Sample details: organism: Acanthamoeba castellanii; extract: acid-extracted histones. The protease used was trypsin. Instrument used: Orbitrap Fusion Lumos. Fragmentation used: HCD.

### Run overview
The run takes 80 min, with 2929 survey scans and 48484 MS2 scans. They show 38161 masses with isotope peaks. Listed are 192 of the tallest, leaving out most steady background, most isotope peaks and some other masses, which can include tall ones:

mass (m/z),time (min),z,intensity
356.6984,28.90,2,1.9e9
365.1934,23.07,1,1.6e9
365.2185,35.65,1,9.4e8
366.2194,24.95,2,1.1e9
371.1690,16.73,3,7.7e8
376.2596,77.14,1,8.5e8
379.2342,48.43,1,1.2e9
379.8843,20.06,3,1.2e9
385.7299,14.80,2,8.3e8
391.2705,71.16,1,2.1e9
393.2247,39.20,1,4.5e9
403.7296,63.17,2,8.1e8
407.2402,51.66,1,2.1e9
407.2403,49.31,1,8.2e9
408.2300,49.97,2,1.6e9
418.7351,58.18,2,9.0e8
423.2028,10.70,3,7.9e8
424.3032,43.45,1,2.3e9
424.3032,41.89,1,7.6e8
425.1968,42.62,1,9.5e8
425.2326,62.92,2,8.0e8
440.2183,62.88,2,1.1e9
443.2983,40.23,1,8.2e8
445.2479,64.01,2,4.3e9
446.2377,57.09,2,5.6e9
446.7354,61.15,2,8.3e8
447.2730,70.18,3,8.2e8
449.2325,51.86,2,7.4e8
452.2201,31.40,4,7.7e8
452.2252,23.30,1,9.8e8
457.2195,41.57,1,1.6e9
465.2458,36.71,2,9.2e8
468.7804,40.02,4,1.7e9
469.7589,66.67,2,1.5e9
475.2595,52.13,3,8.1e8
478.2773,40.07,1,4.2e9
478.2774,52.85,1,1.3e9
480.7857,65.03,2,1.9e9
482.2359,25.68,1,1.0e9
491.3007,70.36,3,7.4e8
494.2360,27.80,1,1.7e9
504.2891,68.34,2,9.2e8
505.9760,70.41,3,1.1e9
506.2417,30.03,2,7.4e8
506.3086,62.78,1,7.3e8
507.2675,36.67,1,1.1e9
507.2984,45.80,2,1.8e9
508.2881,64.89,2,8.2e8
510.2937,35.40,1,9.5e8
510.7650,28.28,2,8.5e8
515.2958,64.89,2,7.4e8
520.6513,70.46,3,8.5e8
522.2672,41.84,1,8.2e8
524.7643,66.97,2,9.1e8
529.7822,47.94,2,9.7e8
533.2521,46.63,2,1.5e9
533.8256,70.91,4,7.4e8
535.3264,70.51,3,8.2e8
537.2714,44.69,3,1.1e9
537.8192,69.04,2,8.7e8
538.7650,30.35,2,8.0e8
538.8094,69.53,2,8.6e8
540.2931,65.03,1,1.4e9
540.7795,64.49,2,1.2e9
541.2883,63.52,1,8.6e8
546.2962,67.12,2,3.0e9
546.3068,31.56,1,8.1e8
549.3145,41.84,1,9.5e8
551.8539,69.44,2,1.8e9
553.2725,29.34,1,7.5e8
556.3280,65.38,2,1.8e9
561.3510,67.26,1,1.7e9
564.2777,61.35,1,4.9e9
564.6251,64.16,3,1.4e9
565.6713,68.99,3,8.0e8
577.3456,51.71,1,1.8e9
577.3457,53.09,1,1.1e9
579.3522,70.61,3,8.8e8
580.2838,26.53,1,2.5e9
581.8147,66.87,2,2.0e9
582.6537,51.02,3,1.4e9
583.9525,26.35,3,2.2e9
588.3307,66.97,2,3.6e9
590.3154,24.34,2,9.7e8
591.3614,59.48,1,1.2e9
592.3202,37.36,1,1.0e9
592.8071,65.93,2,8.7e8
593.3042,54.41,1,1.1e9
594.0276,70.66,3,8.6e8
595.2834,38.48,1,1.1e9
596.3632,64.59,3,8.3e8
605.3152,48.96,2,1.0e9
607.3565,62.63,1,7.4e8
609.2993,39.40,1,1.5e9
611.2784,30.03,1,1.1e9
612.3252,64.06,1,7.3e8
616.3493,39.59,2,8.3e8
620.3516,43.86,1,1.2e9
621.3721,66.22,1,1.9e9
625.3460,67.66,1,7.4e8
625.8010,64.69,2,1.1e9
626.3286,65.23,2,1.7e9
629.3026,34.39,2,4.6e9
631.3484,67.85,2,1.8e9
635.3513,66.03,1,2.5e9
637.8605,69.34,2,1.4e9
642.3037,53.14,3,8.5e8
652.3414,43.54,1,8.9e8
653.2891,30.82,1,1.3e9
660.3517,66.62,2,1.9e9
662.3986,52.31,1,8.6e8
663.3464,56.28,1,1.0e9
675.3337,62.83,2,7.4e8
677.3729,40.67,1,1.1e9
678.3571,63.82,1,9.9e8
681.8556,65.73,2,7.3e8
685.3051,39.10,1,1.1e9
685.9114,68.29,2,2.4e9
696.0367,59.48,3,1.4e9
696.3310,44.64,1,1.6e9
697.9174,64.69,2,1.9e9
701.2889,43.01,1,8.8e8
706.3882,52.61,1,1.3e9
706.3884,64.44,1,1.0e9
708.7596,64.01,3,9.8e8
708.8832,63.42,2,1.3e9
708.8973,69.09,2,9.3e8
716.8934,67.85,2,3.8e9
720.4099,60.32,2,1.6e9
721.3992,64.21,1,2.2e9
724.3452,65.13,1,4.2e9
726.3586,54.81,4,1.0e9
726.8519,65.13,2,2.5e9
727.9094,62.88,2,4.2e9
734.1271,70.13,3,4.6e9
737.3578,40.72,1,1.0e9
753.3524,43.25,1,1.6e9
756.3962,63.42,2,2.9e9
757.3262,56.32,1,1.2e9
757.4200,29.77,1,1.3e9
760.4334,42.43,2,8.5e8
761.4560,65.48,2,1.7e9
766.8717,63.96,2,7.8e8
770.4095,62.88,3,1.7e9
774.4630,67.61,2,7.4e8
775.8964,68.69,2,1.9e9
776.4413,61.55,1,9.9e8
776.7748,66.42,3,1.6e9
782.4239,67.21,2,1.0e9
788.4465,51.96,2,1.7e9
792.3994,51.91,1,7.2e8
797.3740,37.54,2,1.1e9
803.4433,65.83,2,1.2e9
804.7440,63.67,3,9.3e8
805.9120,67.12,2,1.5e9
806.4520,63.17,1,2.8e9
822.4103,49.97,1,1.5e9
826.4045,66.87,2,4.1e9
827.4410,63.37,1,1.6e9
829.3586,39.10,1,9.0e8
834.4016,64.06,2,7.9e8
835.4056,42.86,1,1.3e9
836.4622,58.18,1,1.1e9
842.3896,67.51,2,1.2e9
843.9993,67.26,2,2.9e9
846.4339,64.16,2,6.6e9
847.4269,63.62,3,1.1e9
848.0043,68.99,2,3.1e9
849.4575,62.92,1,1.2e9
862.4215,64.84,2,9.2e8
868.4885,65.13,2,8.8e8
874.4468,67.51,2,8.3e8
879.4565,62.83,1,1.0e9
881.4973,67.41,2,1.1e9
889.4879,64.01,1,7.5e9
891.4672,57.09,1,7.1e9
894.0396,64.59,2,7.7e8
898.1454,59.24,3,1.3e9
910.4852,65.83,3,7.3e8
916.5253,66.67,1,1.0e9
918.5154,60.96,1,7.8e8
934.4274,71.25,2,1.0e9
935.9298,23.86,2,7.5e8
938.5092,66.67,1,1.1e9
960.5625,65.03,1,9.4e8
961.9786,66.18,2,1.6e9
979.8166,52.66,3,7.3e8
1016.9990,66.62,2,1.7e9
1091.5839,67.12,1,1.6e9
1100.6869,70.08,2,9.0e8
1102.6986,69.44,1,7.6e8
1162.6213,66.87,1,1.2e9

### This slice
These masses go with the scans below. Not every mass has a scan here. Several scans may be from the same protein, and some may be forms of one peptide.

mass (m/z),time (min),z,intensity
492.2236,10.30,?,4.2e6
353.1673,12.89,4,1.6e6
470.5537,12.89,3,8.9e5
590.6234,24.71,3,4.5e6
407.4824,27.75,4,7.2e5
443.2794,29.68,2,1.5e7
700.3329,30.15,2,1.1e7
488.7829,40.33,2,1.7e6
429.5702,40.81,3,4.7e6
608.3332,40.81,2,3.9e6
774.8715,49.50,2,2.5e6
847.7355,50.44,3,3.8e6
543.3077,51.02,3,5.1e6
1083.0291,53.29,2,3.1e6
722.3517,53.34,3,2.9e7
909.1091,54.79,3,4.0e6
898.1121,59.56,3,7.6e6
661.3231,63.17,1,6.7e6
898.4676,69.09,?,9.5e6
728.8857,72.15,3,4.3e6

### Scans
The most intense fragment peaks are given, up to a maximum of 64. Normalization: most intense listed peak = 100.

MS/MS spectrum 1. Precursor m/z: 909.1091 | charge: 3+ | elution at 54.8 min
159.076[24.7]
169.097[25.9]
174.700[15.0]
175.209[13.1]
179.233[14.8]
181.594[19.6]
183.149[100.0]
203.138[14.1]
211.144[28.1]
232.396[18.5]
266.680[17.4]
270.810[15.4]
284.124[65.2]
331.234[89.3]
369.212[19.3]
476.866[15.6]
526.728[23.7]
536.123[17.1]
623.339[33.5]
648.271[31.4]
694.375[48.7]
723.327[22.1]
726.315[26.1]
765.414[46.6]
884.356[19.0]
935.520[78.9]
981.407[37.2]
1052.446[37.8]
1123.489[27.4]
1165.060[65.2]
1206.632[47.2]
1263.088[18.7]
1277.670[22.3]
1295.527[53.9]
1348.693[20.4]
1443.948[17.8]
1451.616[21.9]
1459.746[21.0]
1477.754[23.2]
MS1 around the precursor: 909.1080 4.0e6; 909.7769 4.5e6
Interpreted peaks:
331.23	y2 +K(+56.03)K
623.34	y4 +YE
694.38	y5 +A
765.41	y6 +A
935.52	y8 +GL
1206.63	y11 +GDV
1277.67	y12 +A
1477.75	y14 +EA
1165.06	y22²⁺
284.12	b3 +DAP
1459.75	y14-H2O
159.08	a2
169.10	int AP
183.15	int PL-CO
211.14	int PL
369.21	int LPAS
Top candidate: DAPLPASMQAHEEAAGDVGLAAYEK(+56.03)K
ID confidence: low, 40%

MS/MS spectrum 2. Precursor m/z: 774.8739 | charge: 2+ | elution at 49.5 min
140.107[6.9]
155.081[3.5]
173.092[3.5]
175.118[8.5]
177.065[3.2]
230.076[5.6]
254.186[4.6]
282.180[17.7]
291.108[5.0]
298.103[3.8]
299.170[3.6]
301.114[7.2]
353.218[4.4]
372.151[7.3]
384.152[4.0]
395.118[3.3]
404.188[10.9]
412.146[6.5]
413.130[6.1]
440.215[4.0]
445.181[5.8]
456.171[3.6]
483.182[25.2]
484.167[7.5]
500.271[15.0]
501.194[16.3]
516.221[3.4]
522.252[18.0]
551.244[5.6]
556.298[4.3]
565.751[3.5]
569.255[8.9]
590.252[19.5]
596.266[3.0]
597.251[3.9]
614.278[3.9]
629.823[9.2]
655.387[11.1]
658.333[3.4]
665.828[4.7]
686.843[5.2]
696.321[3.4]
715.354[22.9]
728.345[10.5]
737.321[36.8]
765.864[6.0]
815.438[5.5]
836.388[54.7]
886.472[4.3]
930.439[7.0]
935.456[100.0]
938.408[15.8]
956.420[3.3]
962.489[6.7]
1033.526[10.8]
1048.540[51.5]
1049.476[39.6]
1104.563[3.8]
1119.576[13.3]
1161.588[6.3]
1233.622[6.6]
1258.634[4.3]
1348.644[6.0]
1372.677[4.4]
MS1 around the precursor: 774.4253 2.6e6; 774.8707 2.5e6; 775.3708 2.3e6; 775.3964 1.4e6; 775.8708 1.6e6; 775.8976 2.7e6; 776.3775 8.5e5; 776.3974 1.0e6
Interpreted peaks:
175.12	y1 +R
404.19	y4 +GGD
590.25	y6 +GE
737.32	y7 +F
836.39	y8 +V
935.46	y9 +V
1048.54	y10 +I
1119.58	y11 +A
1233.62	y12 +N
1348.64	y13 +D
501.19	b5
614.28	b6 +I
665.83	y13-H2O²⁺
298.10	b3-H2O
412.15	b4-H2O
413.13	b4-NH3
483.18	b5-H2O
484.17	b5-NH3
596.27	b6-H2O
597.25	b6-NH3
696.32	b7-NH3
173.09	a2
765.86	p-H2O²⁺
230.08	int DN
299.17	int NAI
301.11	int ADN
372.15	int ADNA
Top candidate: EADNAIVVFGEGGDR
ID confidence: fairly high, 90%

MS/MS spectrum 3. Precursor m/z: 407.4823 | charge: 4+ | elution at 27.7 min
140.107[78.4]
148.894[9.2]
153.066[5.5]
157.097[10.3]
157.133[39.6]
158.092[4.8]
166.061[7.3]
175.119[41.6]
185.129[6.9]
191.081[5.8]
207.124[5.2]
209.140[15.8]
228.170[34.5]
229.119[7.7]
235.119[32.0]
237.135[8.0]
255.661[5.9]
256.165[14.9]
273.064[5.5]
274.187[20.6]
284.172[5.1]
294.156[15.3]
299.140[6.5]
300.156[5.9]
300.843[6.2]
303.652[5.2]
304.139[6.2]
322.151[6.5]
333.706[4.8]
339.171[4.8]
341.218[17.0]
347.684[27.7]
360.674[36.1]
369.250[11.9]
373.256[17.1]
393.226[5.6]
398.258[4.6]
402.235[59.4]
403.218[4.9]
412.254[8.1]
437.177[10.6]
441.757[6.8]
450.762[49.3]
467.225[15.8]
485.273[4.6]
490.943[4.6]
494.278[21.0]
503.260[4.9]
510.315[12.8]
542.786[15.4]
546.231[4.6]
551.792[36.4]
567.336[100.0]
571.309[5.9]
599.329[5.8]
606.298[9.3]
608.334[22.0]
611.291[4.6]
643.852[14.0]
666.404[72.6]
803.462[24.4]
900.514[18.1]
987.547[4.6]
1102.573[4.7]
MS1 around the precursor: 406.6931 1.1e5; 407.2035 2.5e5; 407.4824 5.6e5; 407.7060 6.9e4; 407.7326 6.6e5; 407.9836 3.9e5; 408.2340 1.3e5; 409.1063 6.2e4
Interpreted peaks:
175.12	y1 +R
274.19	y2 +V
373.26	y3 +V
510.32	y4 +H
255.66	y4²⁺
567.34	y5 +G
284.17	y5²⁺
666.40	y6 +V
333.71	y6²⁺
803.46	y7 +H
402.24	y7²⁺
900.51	y8 +P
450.76	y8²⁺
300.84	y8³⁺
987.55	y9 +S
494.28	y9²⁺
1102.57	y10 +D
551.79	y10²⁺
608.33	y11²⁺ +L
643.85	y12²⁺ +A
490.94	y13³⁺ +K(+56.03)
393.23	y14⁴⁺ +V
157.10	b2 +GV
341.22	b3 +K(+56.03)
412.25	b4 +A
158.09	y1-NH3
485.27	y9-H2O²⁺
542.79	y10-H2O²⁺
599.33	y11-H2O²⁺
157.13	int AL-CO
185.13	int AL
207.12	int PH-CO
209.14	int HV-CO
228.17	int K(+56.03)A-CO
229.12	int LD
235.12	int PH
237.14	int HV
256.17	int K(+56.03)A
294.16	int HVG
300.16	int ALD
304.14	int SPH-H2O
322.15	int SPH
369.25	int K(+56.03)AL
437.18	int DSPH
Top candidate: GVK(+56.03)ALDSPHVGHVVR
ID confidence: fairly high, 90%

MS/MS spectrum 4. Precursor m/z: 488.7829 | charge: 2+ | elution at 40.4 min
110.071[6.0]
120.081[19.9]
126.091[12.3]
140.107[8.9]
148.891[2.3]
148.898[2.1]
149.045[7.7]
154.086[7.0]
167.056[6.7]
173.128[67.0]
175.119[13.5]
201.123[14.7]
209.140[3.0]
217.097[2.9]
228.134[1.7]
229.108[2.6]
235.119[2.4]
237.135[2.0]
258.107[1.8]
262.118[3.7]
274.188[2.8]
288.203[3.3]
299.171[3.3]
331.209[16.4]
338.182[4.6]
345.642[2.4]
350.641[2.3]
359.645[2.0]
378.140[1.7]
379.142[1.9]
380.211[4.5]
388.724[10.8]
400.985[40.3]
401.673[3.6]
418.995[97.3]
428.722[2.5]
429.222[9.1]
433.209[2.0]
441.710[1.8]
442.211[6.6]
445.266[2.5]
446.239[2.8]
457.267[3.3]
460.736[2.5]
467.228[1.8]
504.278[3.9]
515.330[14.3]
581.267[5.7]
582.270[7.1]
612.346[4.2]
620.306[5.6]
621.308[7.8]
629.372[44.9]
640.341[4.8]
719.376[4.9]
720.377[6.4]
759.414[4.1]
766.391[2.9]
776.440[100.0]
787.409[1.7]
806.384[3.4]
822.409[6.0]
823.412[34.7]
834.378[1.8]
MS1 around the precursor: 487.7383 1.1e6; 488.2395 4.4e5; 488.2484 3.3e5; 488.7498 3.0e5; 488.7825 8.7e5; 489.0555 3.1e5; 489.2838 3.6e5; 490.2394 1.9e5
Interpreted peaks:
175.12	y1 +R
274.19	y2 +V
331.21	y3 +G
515.33	y4 +K(+56.03)
629.37	y5 +N
776.44	y6 +F
388.72	y6²⁺
445.27	y7²⁺ +L
201.12	b2 +SL
612.35	y5-NH3
759.41	y6-NH3
380.21	y6-NH3²⁺
173.13	a2
262.12	int FN
299.17	int NK(+56.03)
446.24	int FNK(+56.03)
120.08	immonium F
Top candidate: SLFNK(+56.03)GVR
ID confidence: fairly high, 90%

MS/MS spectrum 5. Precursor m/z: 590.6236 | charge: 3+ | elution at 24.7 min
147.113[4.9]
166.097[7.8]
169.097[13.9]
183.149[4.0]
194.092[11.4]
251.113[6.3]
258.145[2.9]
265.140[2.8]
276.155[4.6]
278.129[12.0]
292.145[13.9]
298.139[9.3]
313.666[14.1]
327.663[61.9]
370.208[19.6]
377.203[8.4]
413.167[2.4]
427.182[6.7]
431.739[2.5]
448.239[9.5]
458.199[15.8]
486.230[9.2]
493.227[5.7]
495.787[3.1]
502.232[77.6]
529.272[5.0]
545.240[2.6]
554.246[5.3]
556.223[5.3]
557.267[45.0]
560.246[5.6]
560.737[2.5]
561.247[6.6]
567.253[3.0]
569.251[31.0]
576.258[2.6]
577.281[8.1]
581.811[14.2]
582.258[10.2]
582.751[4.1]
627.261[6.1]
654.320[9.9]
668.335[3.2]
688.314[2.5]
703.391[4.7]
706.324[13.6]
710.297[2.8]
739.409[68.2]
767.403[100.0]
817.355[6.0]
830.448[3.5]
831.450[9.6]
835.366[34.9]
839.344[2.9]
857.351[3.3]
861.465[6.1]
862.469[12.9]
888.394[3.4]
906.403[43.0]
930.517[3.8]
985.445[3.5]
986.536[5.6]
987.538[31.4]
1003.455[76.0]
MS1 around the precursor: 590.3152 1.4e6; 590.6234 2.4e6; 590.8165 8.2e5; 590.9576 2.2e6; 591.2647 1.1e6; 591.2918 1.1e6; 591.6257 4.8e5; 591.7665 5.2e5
Interpreted peaks:
147.11	y1 +K
276.16	y2 +E
377.20	y3 +T
448.24	y4 +A
577.28	y5 +E
706.32	y6 +E
835.37	y7 +E
906.40	y8 +A
1003.46	y9 +P
502.23	y9²⁺
486.23	b4
557.27	b5 +A
654.32	b6 +P
327.66	b6²⁺
767.40	b7 +I
258.15	y2-H2O
688.31	y6-H2O
817.36	y7-H2O
888.39	y8-H2O
985.45	y9-H2O
493.23	y9-H2O²⁺
529.27	a5
739.41	a7
169.10	int AP
298.14	int PAE
427.18	int PAEE
458.20	int DRDA
556.22	int PAEEE
627.26	int PAEEEA
Top candidate: VDRDAPIPAEEEATEK
ID confidence: high, 99%

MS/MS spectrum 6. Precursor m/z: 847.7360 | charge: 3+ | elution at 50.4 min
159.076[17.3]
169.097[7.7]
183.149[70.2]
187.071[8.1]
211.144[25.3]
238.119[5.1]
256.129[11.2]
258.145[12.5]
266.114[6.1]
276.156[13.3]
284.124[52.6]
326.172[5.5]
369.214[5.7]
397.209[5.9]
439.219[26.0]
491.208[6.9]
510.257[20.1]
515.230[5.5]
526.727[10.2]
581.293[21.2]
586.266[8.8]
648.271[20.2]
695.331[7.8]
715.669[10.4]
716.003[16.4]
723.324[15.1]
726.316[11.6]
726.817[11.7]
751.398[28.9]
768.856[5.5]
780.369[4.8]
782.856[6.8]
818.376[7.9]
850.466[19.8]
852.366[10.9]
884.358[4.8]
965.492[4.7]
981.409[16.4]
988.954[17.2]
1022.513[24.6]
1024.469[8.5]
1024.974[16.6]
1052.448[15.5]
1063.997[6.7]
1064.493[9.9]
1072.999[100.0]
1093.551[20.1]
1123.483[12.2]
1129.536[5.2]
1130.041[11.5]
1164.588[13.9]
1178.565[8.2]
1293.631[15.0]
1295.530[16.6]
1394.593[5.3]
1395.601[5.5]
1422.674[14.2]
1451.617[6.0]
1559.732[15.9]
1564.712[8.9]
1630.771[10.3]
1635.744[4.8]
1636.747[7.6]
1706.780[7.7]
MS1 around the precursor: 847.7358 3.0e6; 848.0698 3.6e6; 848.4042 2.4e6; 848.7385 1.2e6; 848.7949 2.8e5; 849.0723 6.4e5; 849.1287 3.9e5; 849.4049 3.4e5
Interpreted peaks:
276.16	y2 +EK
439.22	y3 +Y
510.26	y4 +A
581.29	y5 +A
751.40	y7 +GL
850.47	y8 +V
965.49	y9 +D
1022.51	y10 +G
1093.55	y11 +A
1164.59	y12 +A
1293.63	y13 +E
1422.67	y14 +E
1559.73	y15 +H
780.37	y15²⁺
1630.77	y16 +A
988.95	y19²⁺ +SMQ
1024.47	y20²⁺ +A
1073.00	y21²⁺ +P
1129.54	y22²⁺ +L
187.07	b2 +DA
284.12	b3 +P
397.21	b4 +L
258.15	y2-H2O
1064.00	y21-H2O²⁺
1064.49	y21-NH3²⁺
266.11	b3-H2O
159.08	a2
256.13	a3
369.21	a4
169.10	int AP
183.15	int PL-CO
211.14	int PL
515.23	int PASMQ
586.27	int PASMQA
1024.97	y20²⁺+i
1130.04	y22²⁺+i
Top candidate: DAPLPASMQAHEEAAGDVGLAAYEK
ID confidence: high, 99%

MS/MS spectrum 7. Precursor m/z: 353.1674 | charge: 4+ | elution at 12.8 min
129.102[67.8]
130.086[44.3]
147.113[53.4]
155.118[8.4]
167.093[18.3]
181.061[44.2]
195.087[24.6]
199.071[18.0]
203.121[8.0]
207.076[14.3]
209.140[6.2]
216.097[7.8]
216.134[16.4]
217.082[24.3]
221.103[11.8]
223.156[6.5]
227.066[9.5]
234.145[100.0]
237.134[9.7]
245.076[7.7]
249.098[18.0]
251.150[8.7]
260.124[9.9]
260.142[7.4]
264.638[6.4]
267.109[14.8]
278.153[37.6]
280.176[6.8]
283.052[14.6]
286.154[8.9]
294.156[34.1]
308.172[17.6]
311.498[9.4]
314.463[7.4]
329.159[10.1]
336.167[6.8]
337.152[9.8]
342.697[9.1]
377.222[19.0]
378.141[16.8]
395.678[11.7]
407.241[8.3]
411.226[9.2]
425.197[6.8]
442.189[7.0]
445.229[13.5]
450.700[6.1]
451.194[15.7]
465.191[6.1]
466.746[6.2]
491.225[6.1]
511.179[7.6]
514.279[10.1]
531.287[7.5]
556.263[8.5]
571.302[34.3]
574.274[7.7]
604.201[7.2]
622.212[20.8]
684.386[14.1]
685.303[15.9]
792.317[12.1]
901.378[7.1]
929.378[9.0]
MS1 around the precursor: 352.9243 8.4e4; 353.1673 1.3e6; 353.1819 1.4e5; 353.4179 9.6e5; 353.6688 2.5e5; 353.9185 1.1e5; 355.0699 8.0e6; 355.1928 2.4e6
Interpreted peaks:
147.11	y1 +K
278.15	y2 +M
377.22	y3 +V
514.28	y4 +H
571.30	y5 +G
286.15	y5²⁺
684.39	y6 +I
342.70	y6²⁺
411.23	y7²⁺ +H
216.10	b2 +SQ
129.10	y1-H2O
130.09	y1-NH3
260.14	y2-H2O
466.75	y8-H2O²⁺
199.07	b2-NH3
294.16	int GHV
308.17	int HIG
407.24	int IGHV
425.20	int GHVM
445.23	int HIGH
511.18	int DEEH
Top candidate: SQDEEHIGHVMK
ID confidence: high, 99%

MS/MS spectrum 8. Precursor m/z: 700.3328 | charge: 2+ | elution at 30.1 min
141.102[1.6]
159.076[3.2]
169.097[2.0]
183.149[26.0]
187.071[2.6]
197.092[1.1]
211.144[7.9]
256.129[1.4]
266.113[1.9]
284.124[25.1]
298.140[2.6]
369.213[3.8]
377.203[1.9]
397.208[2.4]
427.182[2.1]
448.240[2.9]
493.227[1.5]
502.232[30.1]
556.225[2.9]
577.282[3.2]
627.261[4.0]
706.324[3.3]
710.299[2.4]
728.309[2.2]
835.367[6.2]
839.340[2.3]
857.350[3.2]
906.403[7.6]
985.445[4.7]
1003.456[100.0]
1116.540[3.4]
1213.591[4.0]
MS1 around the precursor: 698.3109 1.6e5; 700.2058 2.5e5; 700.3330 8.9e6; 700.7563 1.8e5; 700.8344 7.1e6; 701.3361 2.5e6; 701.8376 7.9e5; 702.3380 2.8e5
Compared with scan 5, this peptide measures about 370.20 Da lighter. Recurring here: that scan's y3, y4, y5, y6, y7, y8, y9 and y9²⁺. Shifted by that mass: scan 5's b5 to 187.07 (b2 here), b6 to 284.12 (b3 here), b7 to 397.21 (b4 here).
Interpreted peaks:
377.20	y3 +TEK
448.24	y4 +A
577.28	y5 +E
706.32	y6 +E
835.37	y7 +E
906.40	y8 +A
1003.46	y9 +P
502.23	y9²⁺
1116.54	y10 +I
1213.59	y11 +P
187.07	b2 +DA
284.12	b3 +P
397.21	b4 +I
985.45	y9-H2O
493.23	y9-H2O²⁺
266.11	b3-H2O
159.08	a2
256.13	a3
369.21	a4
141.10	int AP-CO
169.10	int AP
183.15	int PI-CO
211.14	int PI
298.14	int PAE
427.18	int PAEE
556.23	int PAEEE
627.26	int PAEEEA
Top candidate: DAPIPAEEEATEK
ID confidence: high, 99%

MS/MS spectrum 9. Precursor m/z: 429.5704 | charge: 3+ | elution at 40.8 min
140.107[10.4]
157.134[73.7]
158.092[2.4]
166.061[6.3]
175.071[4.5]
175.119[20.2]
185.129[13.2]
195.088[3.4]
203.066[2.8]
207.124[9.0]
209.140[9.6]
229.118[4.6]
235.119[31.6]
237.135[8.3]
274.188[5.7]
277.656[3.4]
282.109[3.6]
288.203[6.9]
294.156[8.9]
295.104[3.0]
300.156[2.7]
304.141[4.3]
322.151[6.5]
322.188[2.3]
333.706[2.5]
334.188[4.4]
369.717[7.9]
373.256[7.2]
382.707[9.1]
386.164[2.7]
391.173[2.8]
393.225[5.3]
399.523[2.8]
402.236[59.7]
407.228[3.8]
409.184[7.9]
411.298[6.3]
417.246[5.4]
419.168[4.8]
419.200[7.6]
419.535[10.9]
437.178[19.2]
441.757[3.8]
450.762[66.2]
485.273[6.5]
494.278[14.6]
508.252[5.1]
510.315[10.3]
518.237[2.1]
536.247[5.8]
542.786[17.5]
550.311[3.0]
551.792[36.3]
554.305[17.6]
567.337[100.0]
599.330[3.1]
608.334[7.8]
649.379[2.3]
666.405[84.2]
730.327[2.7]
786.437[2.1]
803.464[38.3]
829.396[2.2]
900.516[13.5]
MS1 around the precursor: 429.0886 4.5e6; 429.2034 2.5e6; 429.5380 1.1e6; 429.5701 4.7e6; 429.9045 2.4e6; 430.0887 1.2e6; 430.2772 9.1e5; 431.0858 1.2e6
Against scan 3, the neutral mass is about 340.21 Da lighter. Recurring here: that scan's y6²⁺, y7, y7²⁺, y8, y8²⁺, y9²⁺, y10²⁺ and y11²⁺.
Interpreted peaks:
175.12	y1 +R
274.19	y2 +V
373.26	y3 +V
510.32	y4 +H
567.34	y5 +G
666.41	y6 +V
333.71	y6²⁺
803.46	y7 +H
402.24	y7²⁺
900.52	y8 +P
450.76	y8²⁺
494.28	y9²⁺ +S
551.79	y10²⁺ +D
608.33	y11²⁺ +L
185.13	b2 +AL
300.16	b3 +D
158.09	y1-NH3
550.31	y5-NH3
649.38	y6-NH3
786.44	y7-NH3
485.27	y9-H2O²⁺
542.79	y10-H2O²⁺
599.33	y11-H2O²⁺
157.13	a2
175.07	int DS-CO
195.09	int GH
203.07	int DS
207.12	int PH-CO
209.14	int HV-CO
229.12	int LD
235.12	int PH
237.14	int HV
294.16	int HVG
304.14	int SPH-H2O
322.15	int SPH
334.19	int PHV
393.23	int VGHV
437.18	int DSPH
Top candidate: ALDSPHVGHVVR
ID confidence: high, 99%

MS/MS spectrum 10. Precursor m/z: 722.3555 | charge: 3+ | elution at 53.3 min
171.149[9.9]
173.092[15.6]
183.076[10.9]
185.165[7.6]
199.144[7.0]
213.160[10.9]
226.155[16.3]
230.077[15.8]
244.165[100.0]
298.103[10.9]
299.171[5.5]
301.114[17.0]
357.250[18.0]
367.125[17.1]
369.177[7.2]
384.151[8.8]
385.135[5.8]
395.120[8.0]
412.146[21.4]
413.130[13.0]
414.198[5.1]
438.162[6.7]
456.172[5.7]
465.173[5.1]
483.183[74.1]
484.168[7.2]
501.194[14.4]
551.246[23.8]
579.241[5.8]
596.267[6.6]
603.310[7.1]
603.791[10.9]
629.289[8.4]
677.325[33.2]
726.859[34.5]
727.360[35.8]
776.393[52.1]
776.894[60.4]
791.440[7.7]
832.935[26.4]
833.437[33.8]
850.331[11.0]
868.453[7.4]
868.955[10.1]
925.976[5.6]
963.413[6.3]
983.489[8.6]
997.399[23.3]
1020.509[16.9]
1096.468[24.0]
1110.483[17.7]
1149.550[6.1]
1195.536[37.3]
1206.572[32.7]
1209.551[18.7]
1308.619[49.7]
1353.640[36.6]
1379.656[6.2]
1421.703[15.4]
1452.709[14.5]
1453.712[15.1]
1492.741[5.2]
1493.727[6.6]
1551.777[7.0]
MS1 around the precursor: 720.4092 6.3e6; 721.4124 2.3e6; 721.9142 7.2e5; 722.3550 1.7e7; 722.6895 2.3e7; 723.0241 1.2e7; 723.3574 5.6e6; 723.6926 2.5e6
Compared with scan 2, this peptide measures about 616.31 Da heavier. The peaks in common include that scan's b5. Moved by the same mass: that scan's y1 to 791.44 (y6 here), y4 to 1020.51 (y9 here), y6 to 1206.57 (y11 here), y7 to 1353.64 (y12 here), y8 to 1452.71 (y13 here).
Interpreted peaks:
244.17	y2 +PK
357.25	y3 +I
791.44	y6 +RYD
1020.51	y9 +GGD
1149.55	y10 +E
1206.57	y11 +G
603.79	y11²⁺
1353.64	y12 +F
677.33	y12²⁺
1452.71	y13 +V
726.86	y13²⁺
1551.78	y14 +V
776.39	y14²⁺
832.94	y15²⁺ +I
868.45	y16²⁺ +A
501.19	b5
226.16	y2-H2O
183.08	b2-H2O
298.10	b3-H2O
412.15	b4-H2O
413.13	b4-NH3
483.18	b5-H2O
484.17	b5-NH3
596.27	b6-H2O
173.09	a2
171.15	int VV-CO
185.17	int IV-CO
199.14	int VV
213.16	int IV
230.08	int DN
299.17	int NAI
301.11	int ADN
414.20	int DNAI
727.36	y13²⁺+i
776.89	y14²⁺+i
833.44	y15²⁺+i
868.96	y16²⁺+i
1453.71	y13+i
Top candidate: EADNAIVVFGEGGDRYDIPK
ID confidence: high, 99%

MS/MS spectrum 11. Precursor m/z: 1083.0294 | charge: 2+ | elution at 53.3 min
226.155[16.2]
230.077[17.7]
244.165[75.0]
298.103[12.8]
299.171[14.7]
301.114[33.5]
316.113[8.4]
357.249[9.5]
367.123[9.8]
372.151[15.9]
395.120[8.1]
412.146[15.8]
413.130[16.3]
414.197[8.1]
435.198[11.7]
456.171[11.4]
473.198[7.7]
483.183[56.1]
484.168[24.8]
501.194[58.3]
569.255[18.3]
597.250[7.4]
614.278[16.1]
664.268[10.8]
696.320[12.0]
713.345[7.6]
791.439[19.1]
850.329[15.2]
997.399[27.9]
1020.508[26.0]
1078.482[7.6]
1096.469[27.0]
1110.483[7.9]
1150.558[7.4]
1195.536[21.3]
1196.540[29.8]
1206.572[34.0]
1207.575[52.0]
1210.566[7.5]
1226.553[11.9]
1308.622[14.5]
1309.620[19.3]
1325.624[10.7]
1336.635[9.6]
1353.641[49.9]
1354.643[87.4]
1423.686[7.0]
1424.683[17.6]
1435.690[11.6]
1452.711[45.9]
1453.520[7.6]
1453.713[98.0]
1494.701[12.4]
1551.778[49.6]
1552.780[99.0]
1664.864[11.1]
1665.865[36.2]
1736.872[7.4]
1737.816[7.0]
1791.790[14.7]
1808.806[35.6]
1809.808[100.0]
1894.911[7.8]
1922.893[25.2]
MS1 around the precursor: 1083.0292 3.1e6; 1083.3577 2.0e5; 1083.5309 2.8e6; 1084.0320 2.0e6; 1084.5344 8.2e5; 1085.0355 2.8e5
Same neutral mass as scan 10, at another charge and at about the same time. The peaks in common include that scan's y2, y3, y6, y9, y11, y12, y13 and y14.
Interpreted peaks:
244.17	y2 +PK
357.25	y3 +I
791.44	y6 +RYD
1020.51	y9 +GGD
1206.57	y11 +GE
1353.64	y12 +F
1452.71	y13 +V
1551.78	y14 +V
1664.86	y15 +I
316.11	b3 +EAD
501.19	b5 +NA
614.28	b6 +I
713.35	b7 +V
1808.81	b17
226.16	y2-H2O
1435.69	y13-NH3
298.10	b3-H2O
412.15	b4-H2O
413.13	b4-NH3
483.18	b5-H2O
484.17	b5-NH3
597.25	b6-NH3
696.32	b7-NH3
1791.79	b17-NH3
473.20	a5
230.08	int GGD
299.17	int NAI
301.11	int ADN
372.15	int ADNA
414.20	int DNAI
435.20	int DRY
Top candidate: EADNAIVVFGEGGDRYDIPK
ID confidence: high, 99%

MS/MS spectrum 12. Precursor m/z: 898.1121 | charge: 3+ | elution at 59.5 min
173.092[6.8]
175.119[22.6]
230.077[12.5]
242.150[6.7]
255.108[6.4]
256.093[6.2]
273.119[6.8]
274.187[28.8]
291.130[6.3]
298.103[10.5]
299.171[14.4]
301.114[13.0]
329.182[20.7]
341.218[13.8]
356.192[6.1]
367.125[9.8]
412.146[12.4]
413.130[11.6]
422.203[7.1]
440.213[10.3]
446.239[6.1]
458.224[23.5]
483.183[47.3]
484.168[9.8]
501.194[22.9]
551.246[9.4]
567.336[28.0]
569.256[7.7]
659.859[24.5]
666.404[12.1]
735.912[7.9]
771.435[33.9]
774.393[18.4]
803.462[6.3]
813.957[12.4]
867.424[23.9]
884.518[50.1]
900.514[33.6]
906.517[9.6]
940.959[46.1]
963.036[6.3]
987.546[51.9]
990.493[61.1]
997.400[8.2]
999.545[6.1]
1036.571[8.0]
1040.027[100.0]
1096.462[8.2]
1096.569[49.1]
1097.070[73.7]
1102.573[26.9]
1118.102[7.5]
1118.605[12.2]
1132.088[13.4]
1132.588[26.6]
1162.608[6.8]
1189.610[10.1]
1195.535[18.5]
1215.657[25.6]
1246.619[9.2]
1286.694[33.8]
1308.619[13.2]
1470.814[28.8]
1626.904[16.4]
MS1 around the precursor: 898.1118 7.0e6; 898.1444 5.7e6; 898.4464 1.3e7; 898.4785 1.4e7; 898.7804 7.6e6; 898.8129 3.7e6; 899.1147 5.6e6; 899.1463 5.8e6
Relative to scan 10, this peptide measures about 527.27 Da heavier. Shared peaks include scan 10's b5. Shifted by that mass, divided by the ion's charge: that scan's y2 to 771.44 (y6 here), y3 to 884.52 (y7 here), y11²⁺ to 867.42 (y15²⁺ here), y12²⁺ to 940.96 (y16²⁺ here), y13²⁺ to 990.49 (y17²⁺ here).
Interpreted peaks:
175.12	y1 +R
274.19	y2 +V
771.44	y6
884.52	y7 +I
999.55	y8 +D
1162.61	y9 +Y
659.86	y10²⁺ +R
774.39	y13²⁺ +GGD
867.42	y15²⁺ +GE
940.96	y16²⁺ +F
990.49	y17²⁺ +V
1040.03	y18²⁺ +V
1096.57	y19²⁺ +I
1132.09	y20²⁺ +A
1246.62	y22²⁺ +DN
501.19	b5
329.18	y5-NH3²⁺
298.10	b3-H2O
412.15	b4-H2O
413.13	b4-NH3
483.18	b5-H2O
484.17	b5-NH3
173.09	a2
230.08	int DN
299.17	int NAI
301.11	int ADN
1097.07	y19²⁺+i
1132.59	y20²⁺+i
Top candidate: EADNAIVVFGEGGDRYDIPK(+56.03)SEVR
ID confidence: medium, 80%

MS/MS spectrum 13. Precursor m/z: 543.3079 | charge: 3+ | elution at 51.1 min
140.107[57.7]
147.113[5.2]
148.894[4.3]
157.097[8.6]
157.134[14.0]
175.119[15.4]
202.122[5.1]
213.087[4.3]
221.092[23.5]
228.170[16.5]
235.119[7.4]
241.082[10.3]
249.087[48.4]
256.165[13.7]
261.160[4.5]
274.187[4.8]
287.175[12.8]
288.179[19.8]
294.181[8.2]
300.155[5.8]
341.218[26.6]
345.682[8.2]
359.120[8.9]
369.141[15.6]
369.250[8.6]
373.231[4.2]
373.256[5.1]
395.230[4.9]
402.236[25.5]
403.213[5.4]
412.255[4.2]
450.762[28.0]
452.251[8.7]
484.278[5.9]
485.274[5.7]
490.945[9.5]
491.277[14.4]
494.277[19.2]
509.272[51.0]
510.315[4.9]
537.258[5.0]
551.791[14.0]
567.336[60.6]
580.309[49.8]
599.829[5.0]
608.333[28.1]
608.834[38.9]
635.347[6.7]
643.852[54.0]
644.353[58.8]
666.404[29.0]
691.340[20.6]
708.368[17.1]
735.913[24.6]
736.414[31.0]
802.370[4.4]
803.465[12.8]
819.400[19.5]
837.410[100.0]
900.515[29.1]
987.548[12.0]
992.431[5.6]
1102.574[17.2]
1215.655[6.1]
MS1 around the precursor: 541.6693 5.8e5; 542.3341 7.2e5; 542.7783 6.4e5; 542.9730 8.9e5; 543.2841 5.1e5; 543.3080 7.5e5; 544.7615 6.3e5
Interpreted peaks:
175.12	y1 +R
274.19	y2 +V
373.26	y3 +V
510.32	y4 +H
567.34	y5 +G
666.40	y6 +V
803.47	y7 +H
402.24	y7²⁺
900.52	y8 +P
450.76	y8²⁺
987.55	y9 +S
494.28	y9²⁺
1102.57	y10 +D
551.79	y10²⁺
1215.66	y11 +L
608.33	y11²⁺
643.85	y12²⁺ +A
735.91	y13²⁺ +K(+56.03)
490.95	y13³⁺
157.10	b2 +GV
341.22	b3 +K(+56.03)
412.26	b4 +A
485.27	y9-H2O²⁺
395.23	b4-NH3
300.16	int ALD
369.25	int K(+56.03)AL
484.28	int K(+56.03)ALD
491.28	y13³⁺+i
608.83	y11²⁺+i
644.35	y12²⁺+i
736.41	y13²⁺+i
Top candidate: GVK(+56.03)ALDSPHVGHVVR selected as M+1
ID confidence: fairly high, 90%

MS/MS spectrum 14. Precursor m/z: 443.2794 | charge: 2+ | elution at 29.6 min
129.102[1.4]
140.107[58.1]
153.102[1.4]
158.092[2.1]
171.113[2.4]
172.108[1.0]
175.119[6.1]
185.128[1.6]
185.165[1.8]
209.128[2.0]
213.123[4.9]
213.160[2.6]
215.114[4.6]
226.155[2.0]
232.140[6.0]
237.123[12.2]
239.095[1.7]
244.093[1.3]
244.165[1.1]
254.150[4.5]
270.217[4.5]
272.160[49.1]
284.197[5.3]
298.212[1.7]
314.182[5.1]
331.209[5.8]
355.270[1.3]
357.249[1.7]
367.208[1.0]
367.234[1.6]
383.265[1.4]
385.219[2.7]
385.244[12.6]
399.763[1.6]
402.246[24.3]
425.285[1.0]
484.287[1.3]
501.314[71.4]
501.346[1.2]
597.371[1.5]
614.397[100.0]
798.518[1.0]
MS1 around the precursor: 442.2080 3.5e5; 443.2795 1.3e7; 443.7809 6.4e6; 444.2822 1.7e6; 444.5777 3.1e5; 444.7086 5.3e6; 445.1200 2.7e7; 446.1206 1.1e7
Interpreted peaks:
175.12	y1 +R
232.14	y2 +G
331.21	y3 +V
402.25	y4 +A
501.31	y5 +V
614.40	y6 +I
798.52	y7 +K(+56.03)
399.76	y7²⁺
272.16	b2 +SK(+56.03)
385.24	b3 +I
158.09	y1-NH3
215.11	y2-NH3
314.18	y3-NH3
385.22	y4-NH3
484.29	y5-NH3
597.37	y6-NH3
254.15	b2-H2O
367.23	b3-H2O
244.17	a2
357.25	a3
171.11	int VA
185.17	int IV-CO
213.16	int IV
270.22	int K(+56.03)I-CO
284.20	int IVA
298.21	int K(+56.03)I
383.27	int IVAV
Top candidate: SK(+56.03)IVAVGR
ID confidence: fairly high, 90%

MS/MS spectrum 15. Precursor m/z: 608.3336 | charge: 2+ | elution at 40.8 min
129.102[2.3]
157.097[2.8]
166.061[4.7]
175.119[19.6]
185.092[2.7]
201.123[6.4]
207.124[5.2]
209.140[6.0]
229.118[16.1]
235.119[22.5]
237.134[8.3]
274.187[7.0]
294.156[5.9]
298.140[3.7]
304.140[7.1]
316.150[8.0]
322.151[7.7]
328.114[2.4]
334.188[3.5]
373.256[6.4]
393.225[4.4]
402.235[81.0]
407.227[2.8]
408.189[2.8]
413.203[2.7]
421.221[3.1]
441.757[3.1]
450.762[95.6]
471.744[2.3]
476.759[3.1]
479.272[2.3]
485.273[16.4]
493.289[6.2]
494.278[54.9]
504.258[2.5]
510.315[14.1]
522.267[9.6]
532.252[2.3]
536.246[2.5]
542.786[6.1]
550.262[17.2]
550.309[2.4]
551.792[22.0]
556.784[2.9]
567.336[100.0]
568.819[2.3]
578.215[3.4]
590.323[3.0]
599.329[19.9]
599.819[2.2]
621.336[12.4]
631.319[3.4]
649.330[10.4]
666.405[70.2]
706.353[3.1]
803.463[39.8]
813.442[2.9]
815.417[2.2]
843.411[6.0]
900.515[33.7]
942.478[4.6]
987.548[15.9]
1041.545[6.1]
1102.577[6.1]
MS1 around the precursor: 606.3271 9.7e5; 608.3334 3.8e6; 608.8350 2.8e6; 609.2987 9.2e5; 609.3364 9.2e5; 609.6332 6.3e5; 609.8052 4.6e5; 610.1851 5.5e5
Relative to scan 9, the neutral mass is about 71.04 Da lighter. The two peak together, so the shorter may have broken off the longer in the ion source. Shared peaks include scan 9's y5, y6, y7, y7²⁺, y8, y8²⁺, y9²⁺ and y10²⁺. Shifted by that mass: that scan's b3 to 229.12 (b2 here).
Interpreted peaks:
175.12	y1 +R
274.19	y2 +V
373.26	y3 +V
510.32	y4 +H
567.34	y5 +G
666.41	y6 +V
803.46	y7 +H
402.24	y7²⁺
900.52	y8 +P
450.76	y8²⁺
987.55	y9 +S
494.28	y9²⁺
1102.58	y10 +D
551.79	y10²⁺
229.12	b2 +LD
316.15	b3 +S
413.20	b4 +P
550.26	b5 +H
649.33	b6 +V
706.35	b7 +G
843.41	b8 +H
942.48	b9 +V
471.74	b9²⁺
1041.55	b10 +V
493.29	y4-NH3
550.31	y5-NH3
485.27	y9-H2O²⁺
542.79	y10-H2O²⁺
298.14	b3-H2O
532.25	b5-H2O
631.32	b6-H2O
201.12	a2
522.27	a5
621.34	a6
815.42	a8
599.33	p-H2O²⁺
599.82	p-NH3²⁺
129.10	int VG-CO
157.10	int VG
185.09	int SP
207.12	int PH-CO
209.14	int HV-CO
235.12	int PH
237.13	int HV
294.16	int HVG
304.14	int SPH-H2O
322.15	int SPH
334.19	int PHV
393.23	int VGHV
421.22	int SPHV
Top candidate: LDSPHVGHVVR
ID confidence: high, 99%

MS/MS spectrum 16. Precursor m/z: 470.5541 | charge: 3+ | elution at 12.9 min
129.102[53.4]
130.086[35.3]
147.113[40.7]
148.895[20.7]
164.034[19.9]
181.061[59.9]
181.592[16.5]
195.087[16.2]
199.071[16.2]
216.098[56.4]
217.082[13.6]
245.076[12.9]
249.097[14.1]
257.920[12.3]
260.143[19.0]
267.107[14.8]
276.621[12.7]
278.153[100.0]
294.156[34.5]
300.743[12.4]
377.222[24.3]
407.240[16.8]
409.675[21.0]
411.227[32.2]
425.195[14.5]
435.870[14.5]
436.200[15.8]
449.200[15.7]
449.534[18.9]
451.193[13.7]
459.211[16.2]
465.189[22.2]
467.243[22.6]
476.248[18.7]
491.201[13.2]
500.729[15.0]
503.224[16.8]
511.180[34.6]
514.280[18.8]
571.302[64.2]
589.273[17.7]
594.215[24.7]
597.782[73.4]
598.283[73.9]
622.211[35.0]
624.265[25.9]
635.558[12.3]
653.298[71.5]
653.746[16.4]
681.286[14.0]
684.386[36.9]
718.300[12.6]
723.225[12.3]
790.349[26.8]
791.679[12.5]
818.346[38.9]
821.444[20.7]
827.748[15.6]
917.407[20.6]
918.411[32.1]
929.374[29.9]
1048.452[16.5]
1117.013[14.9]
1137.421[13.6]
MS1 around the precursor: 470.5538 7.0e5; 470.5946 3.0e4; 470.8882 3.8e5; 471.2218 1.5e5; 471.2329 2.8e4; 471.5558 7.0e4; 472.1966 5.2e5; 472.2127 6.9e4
The same neutral mass as scan 7, in a different charge state and at about the same time. Shared peaks include that scan's b2, y1, y2, y3, y4, y5, y6 and y7²⁺.
Interpreted peaks:
147.11	y1 +K
278.15	y2 +M
377.22	y3 +V
514.28	y4 +H
571.30	y5 +G
684.39	y6 +I
821.44	y7 +H
411.23	y7²⁺
597.78	y10²⁺ +DEE
216.10	b2 +SQ
129.10	y1-H2O
130.09	y1-NH3
260.14	y2-H2O
589.27	y10-NH3²⁺
653.30	y11-NH3²⁺
199.07	b2-NH3
294.16	int GHV
407.24	int IGHV
425.20	int GHVM
511.18	int DEEH
598.28	y10²⁺+i
Top candidate: SQDEEHIGHVMK
ID confidence: high, 99%

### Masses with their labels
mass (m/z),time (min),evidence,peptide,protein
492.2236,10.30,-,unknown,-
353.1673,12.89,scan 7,SQDEEHIGHVMK,Uncharacterized protein (A0A060HNZ6)
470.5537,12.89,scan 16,SQDEEHIGHVMK,Uncharacterized protein (A0A060HNZ6)
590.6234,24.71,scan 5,VDRDAPIPAEEEATEK,Uncharacterized protein (A0A060HNZ6)
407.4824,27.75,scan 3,GVK(+56.03)ALDSPHVGHVVR,Uncharacterized protein (A0A060HNZ6)
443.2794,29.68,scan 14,SK(+56.03)IVAVGR,Uncharacterized protein (A0A060HNZ6)
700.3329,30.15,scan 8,DAPIPAEEEATEK,Uncharacterized protein (A0A060HNZ6)
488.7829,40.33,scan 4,SLFNK(+56.03)GVR,Uncharacterized protein (A0A060HNZ6)
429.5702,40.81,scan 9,ALDSPHVGHVVR,Uncharacterized protein (A0A060HNZ6)
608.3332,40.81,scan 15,LDSPHVGHVVR,Uncharacterized protein (A0A060HNZ6)
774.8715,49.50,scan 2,EADNAIVVFGEGGDR,Uncharacterized protein (A0A060HNZ6)
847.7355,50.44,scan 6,DAPLPASMQAHEEAAGDVGLAAYEK,Uncharacterized protein (A0A060HNZ6)
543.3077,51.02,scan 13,GVK(+56.03)ALDSPHVGHVVR selected as M+1,Uncharacterized protein (A0A060HNZ6)
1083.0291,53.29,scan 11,EADNAIVVFGEGGDRYDIPK,Uncharacterized protein (A0A060HNZ6)
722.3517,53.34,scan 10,EADNAIVVFGEGGDRYDIPK,Uncharacterized protein (A0A060HNZ6)
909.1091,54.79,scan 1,DAPLPASMQAHEEAAGDVGLAAYEK(+56.03)K (only a guess),"Uncharacterized protein (A0A060HNZ6), if the peptide is right"
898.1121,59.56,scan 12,EADNAIVVFGEGGDRYDIPK(+56.03)SEVR (uncertain),"Uncharacterized protein (A0A060HNZ6), if the peptide is right"
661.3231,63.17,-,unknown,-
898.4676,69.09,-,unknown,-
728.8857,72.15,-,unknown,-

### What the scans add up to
- Scans 2, 3, 4, 5, 6, 7, 8, 9, 10, 11, 13, 14, 15 and 16: 11 peptides of Uncharacterized protein (NVIE_010650, A0A060HNZ6, Nitrososphaera viennensis). These scans cover residues 10-44, 72-96, 101-120, 141-148 and 164-179 of its 179 residues. Scans 1 and 12 may belong here too.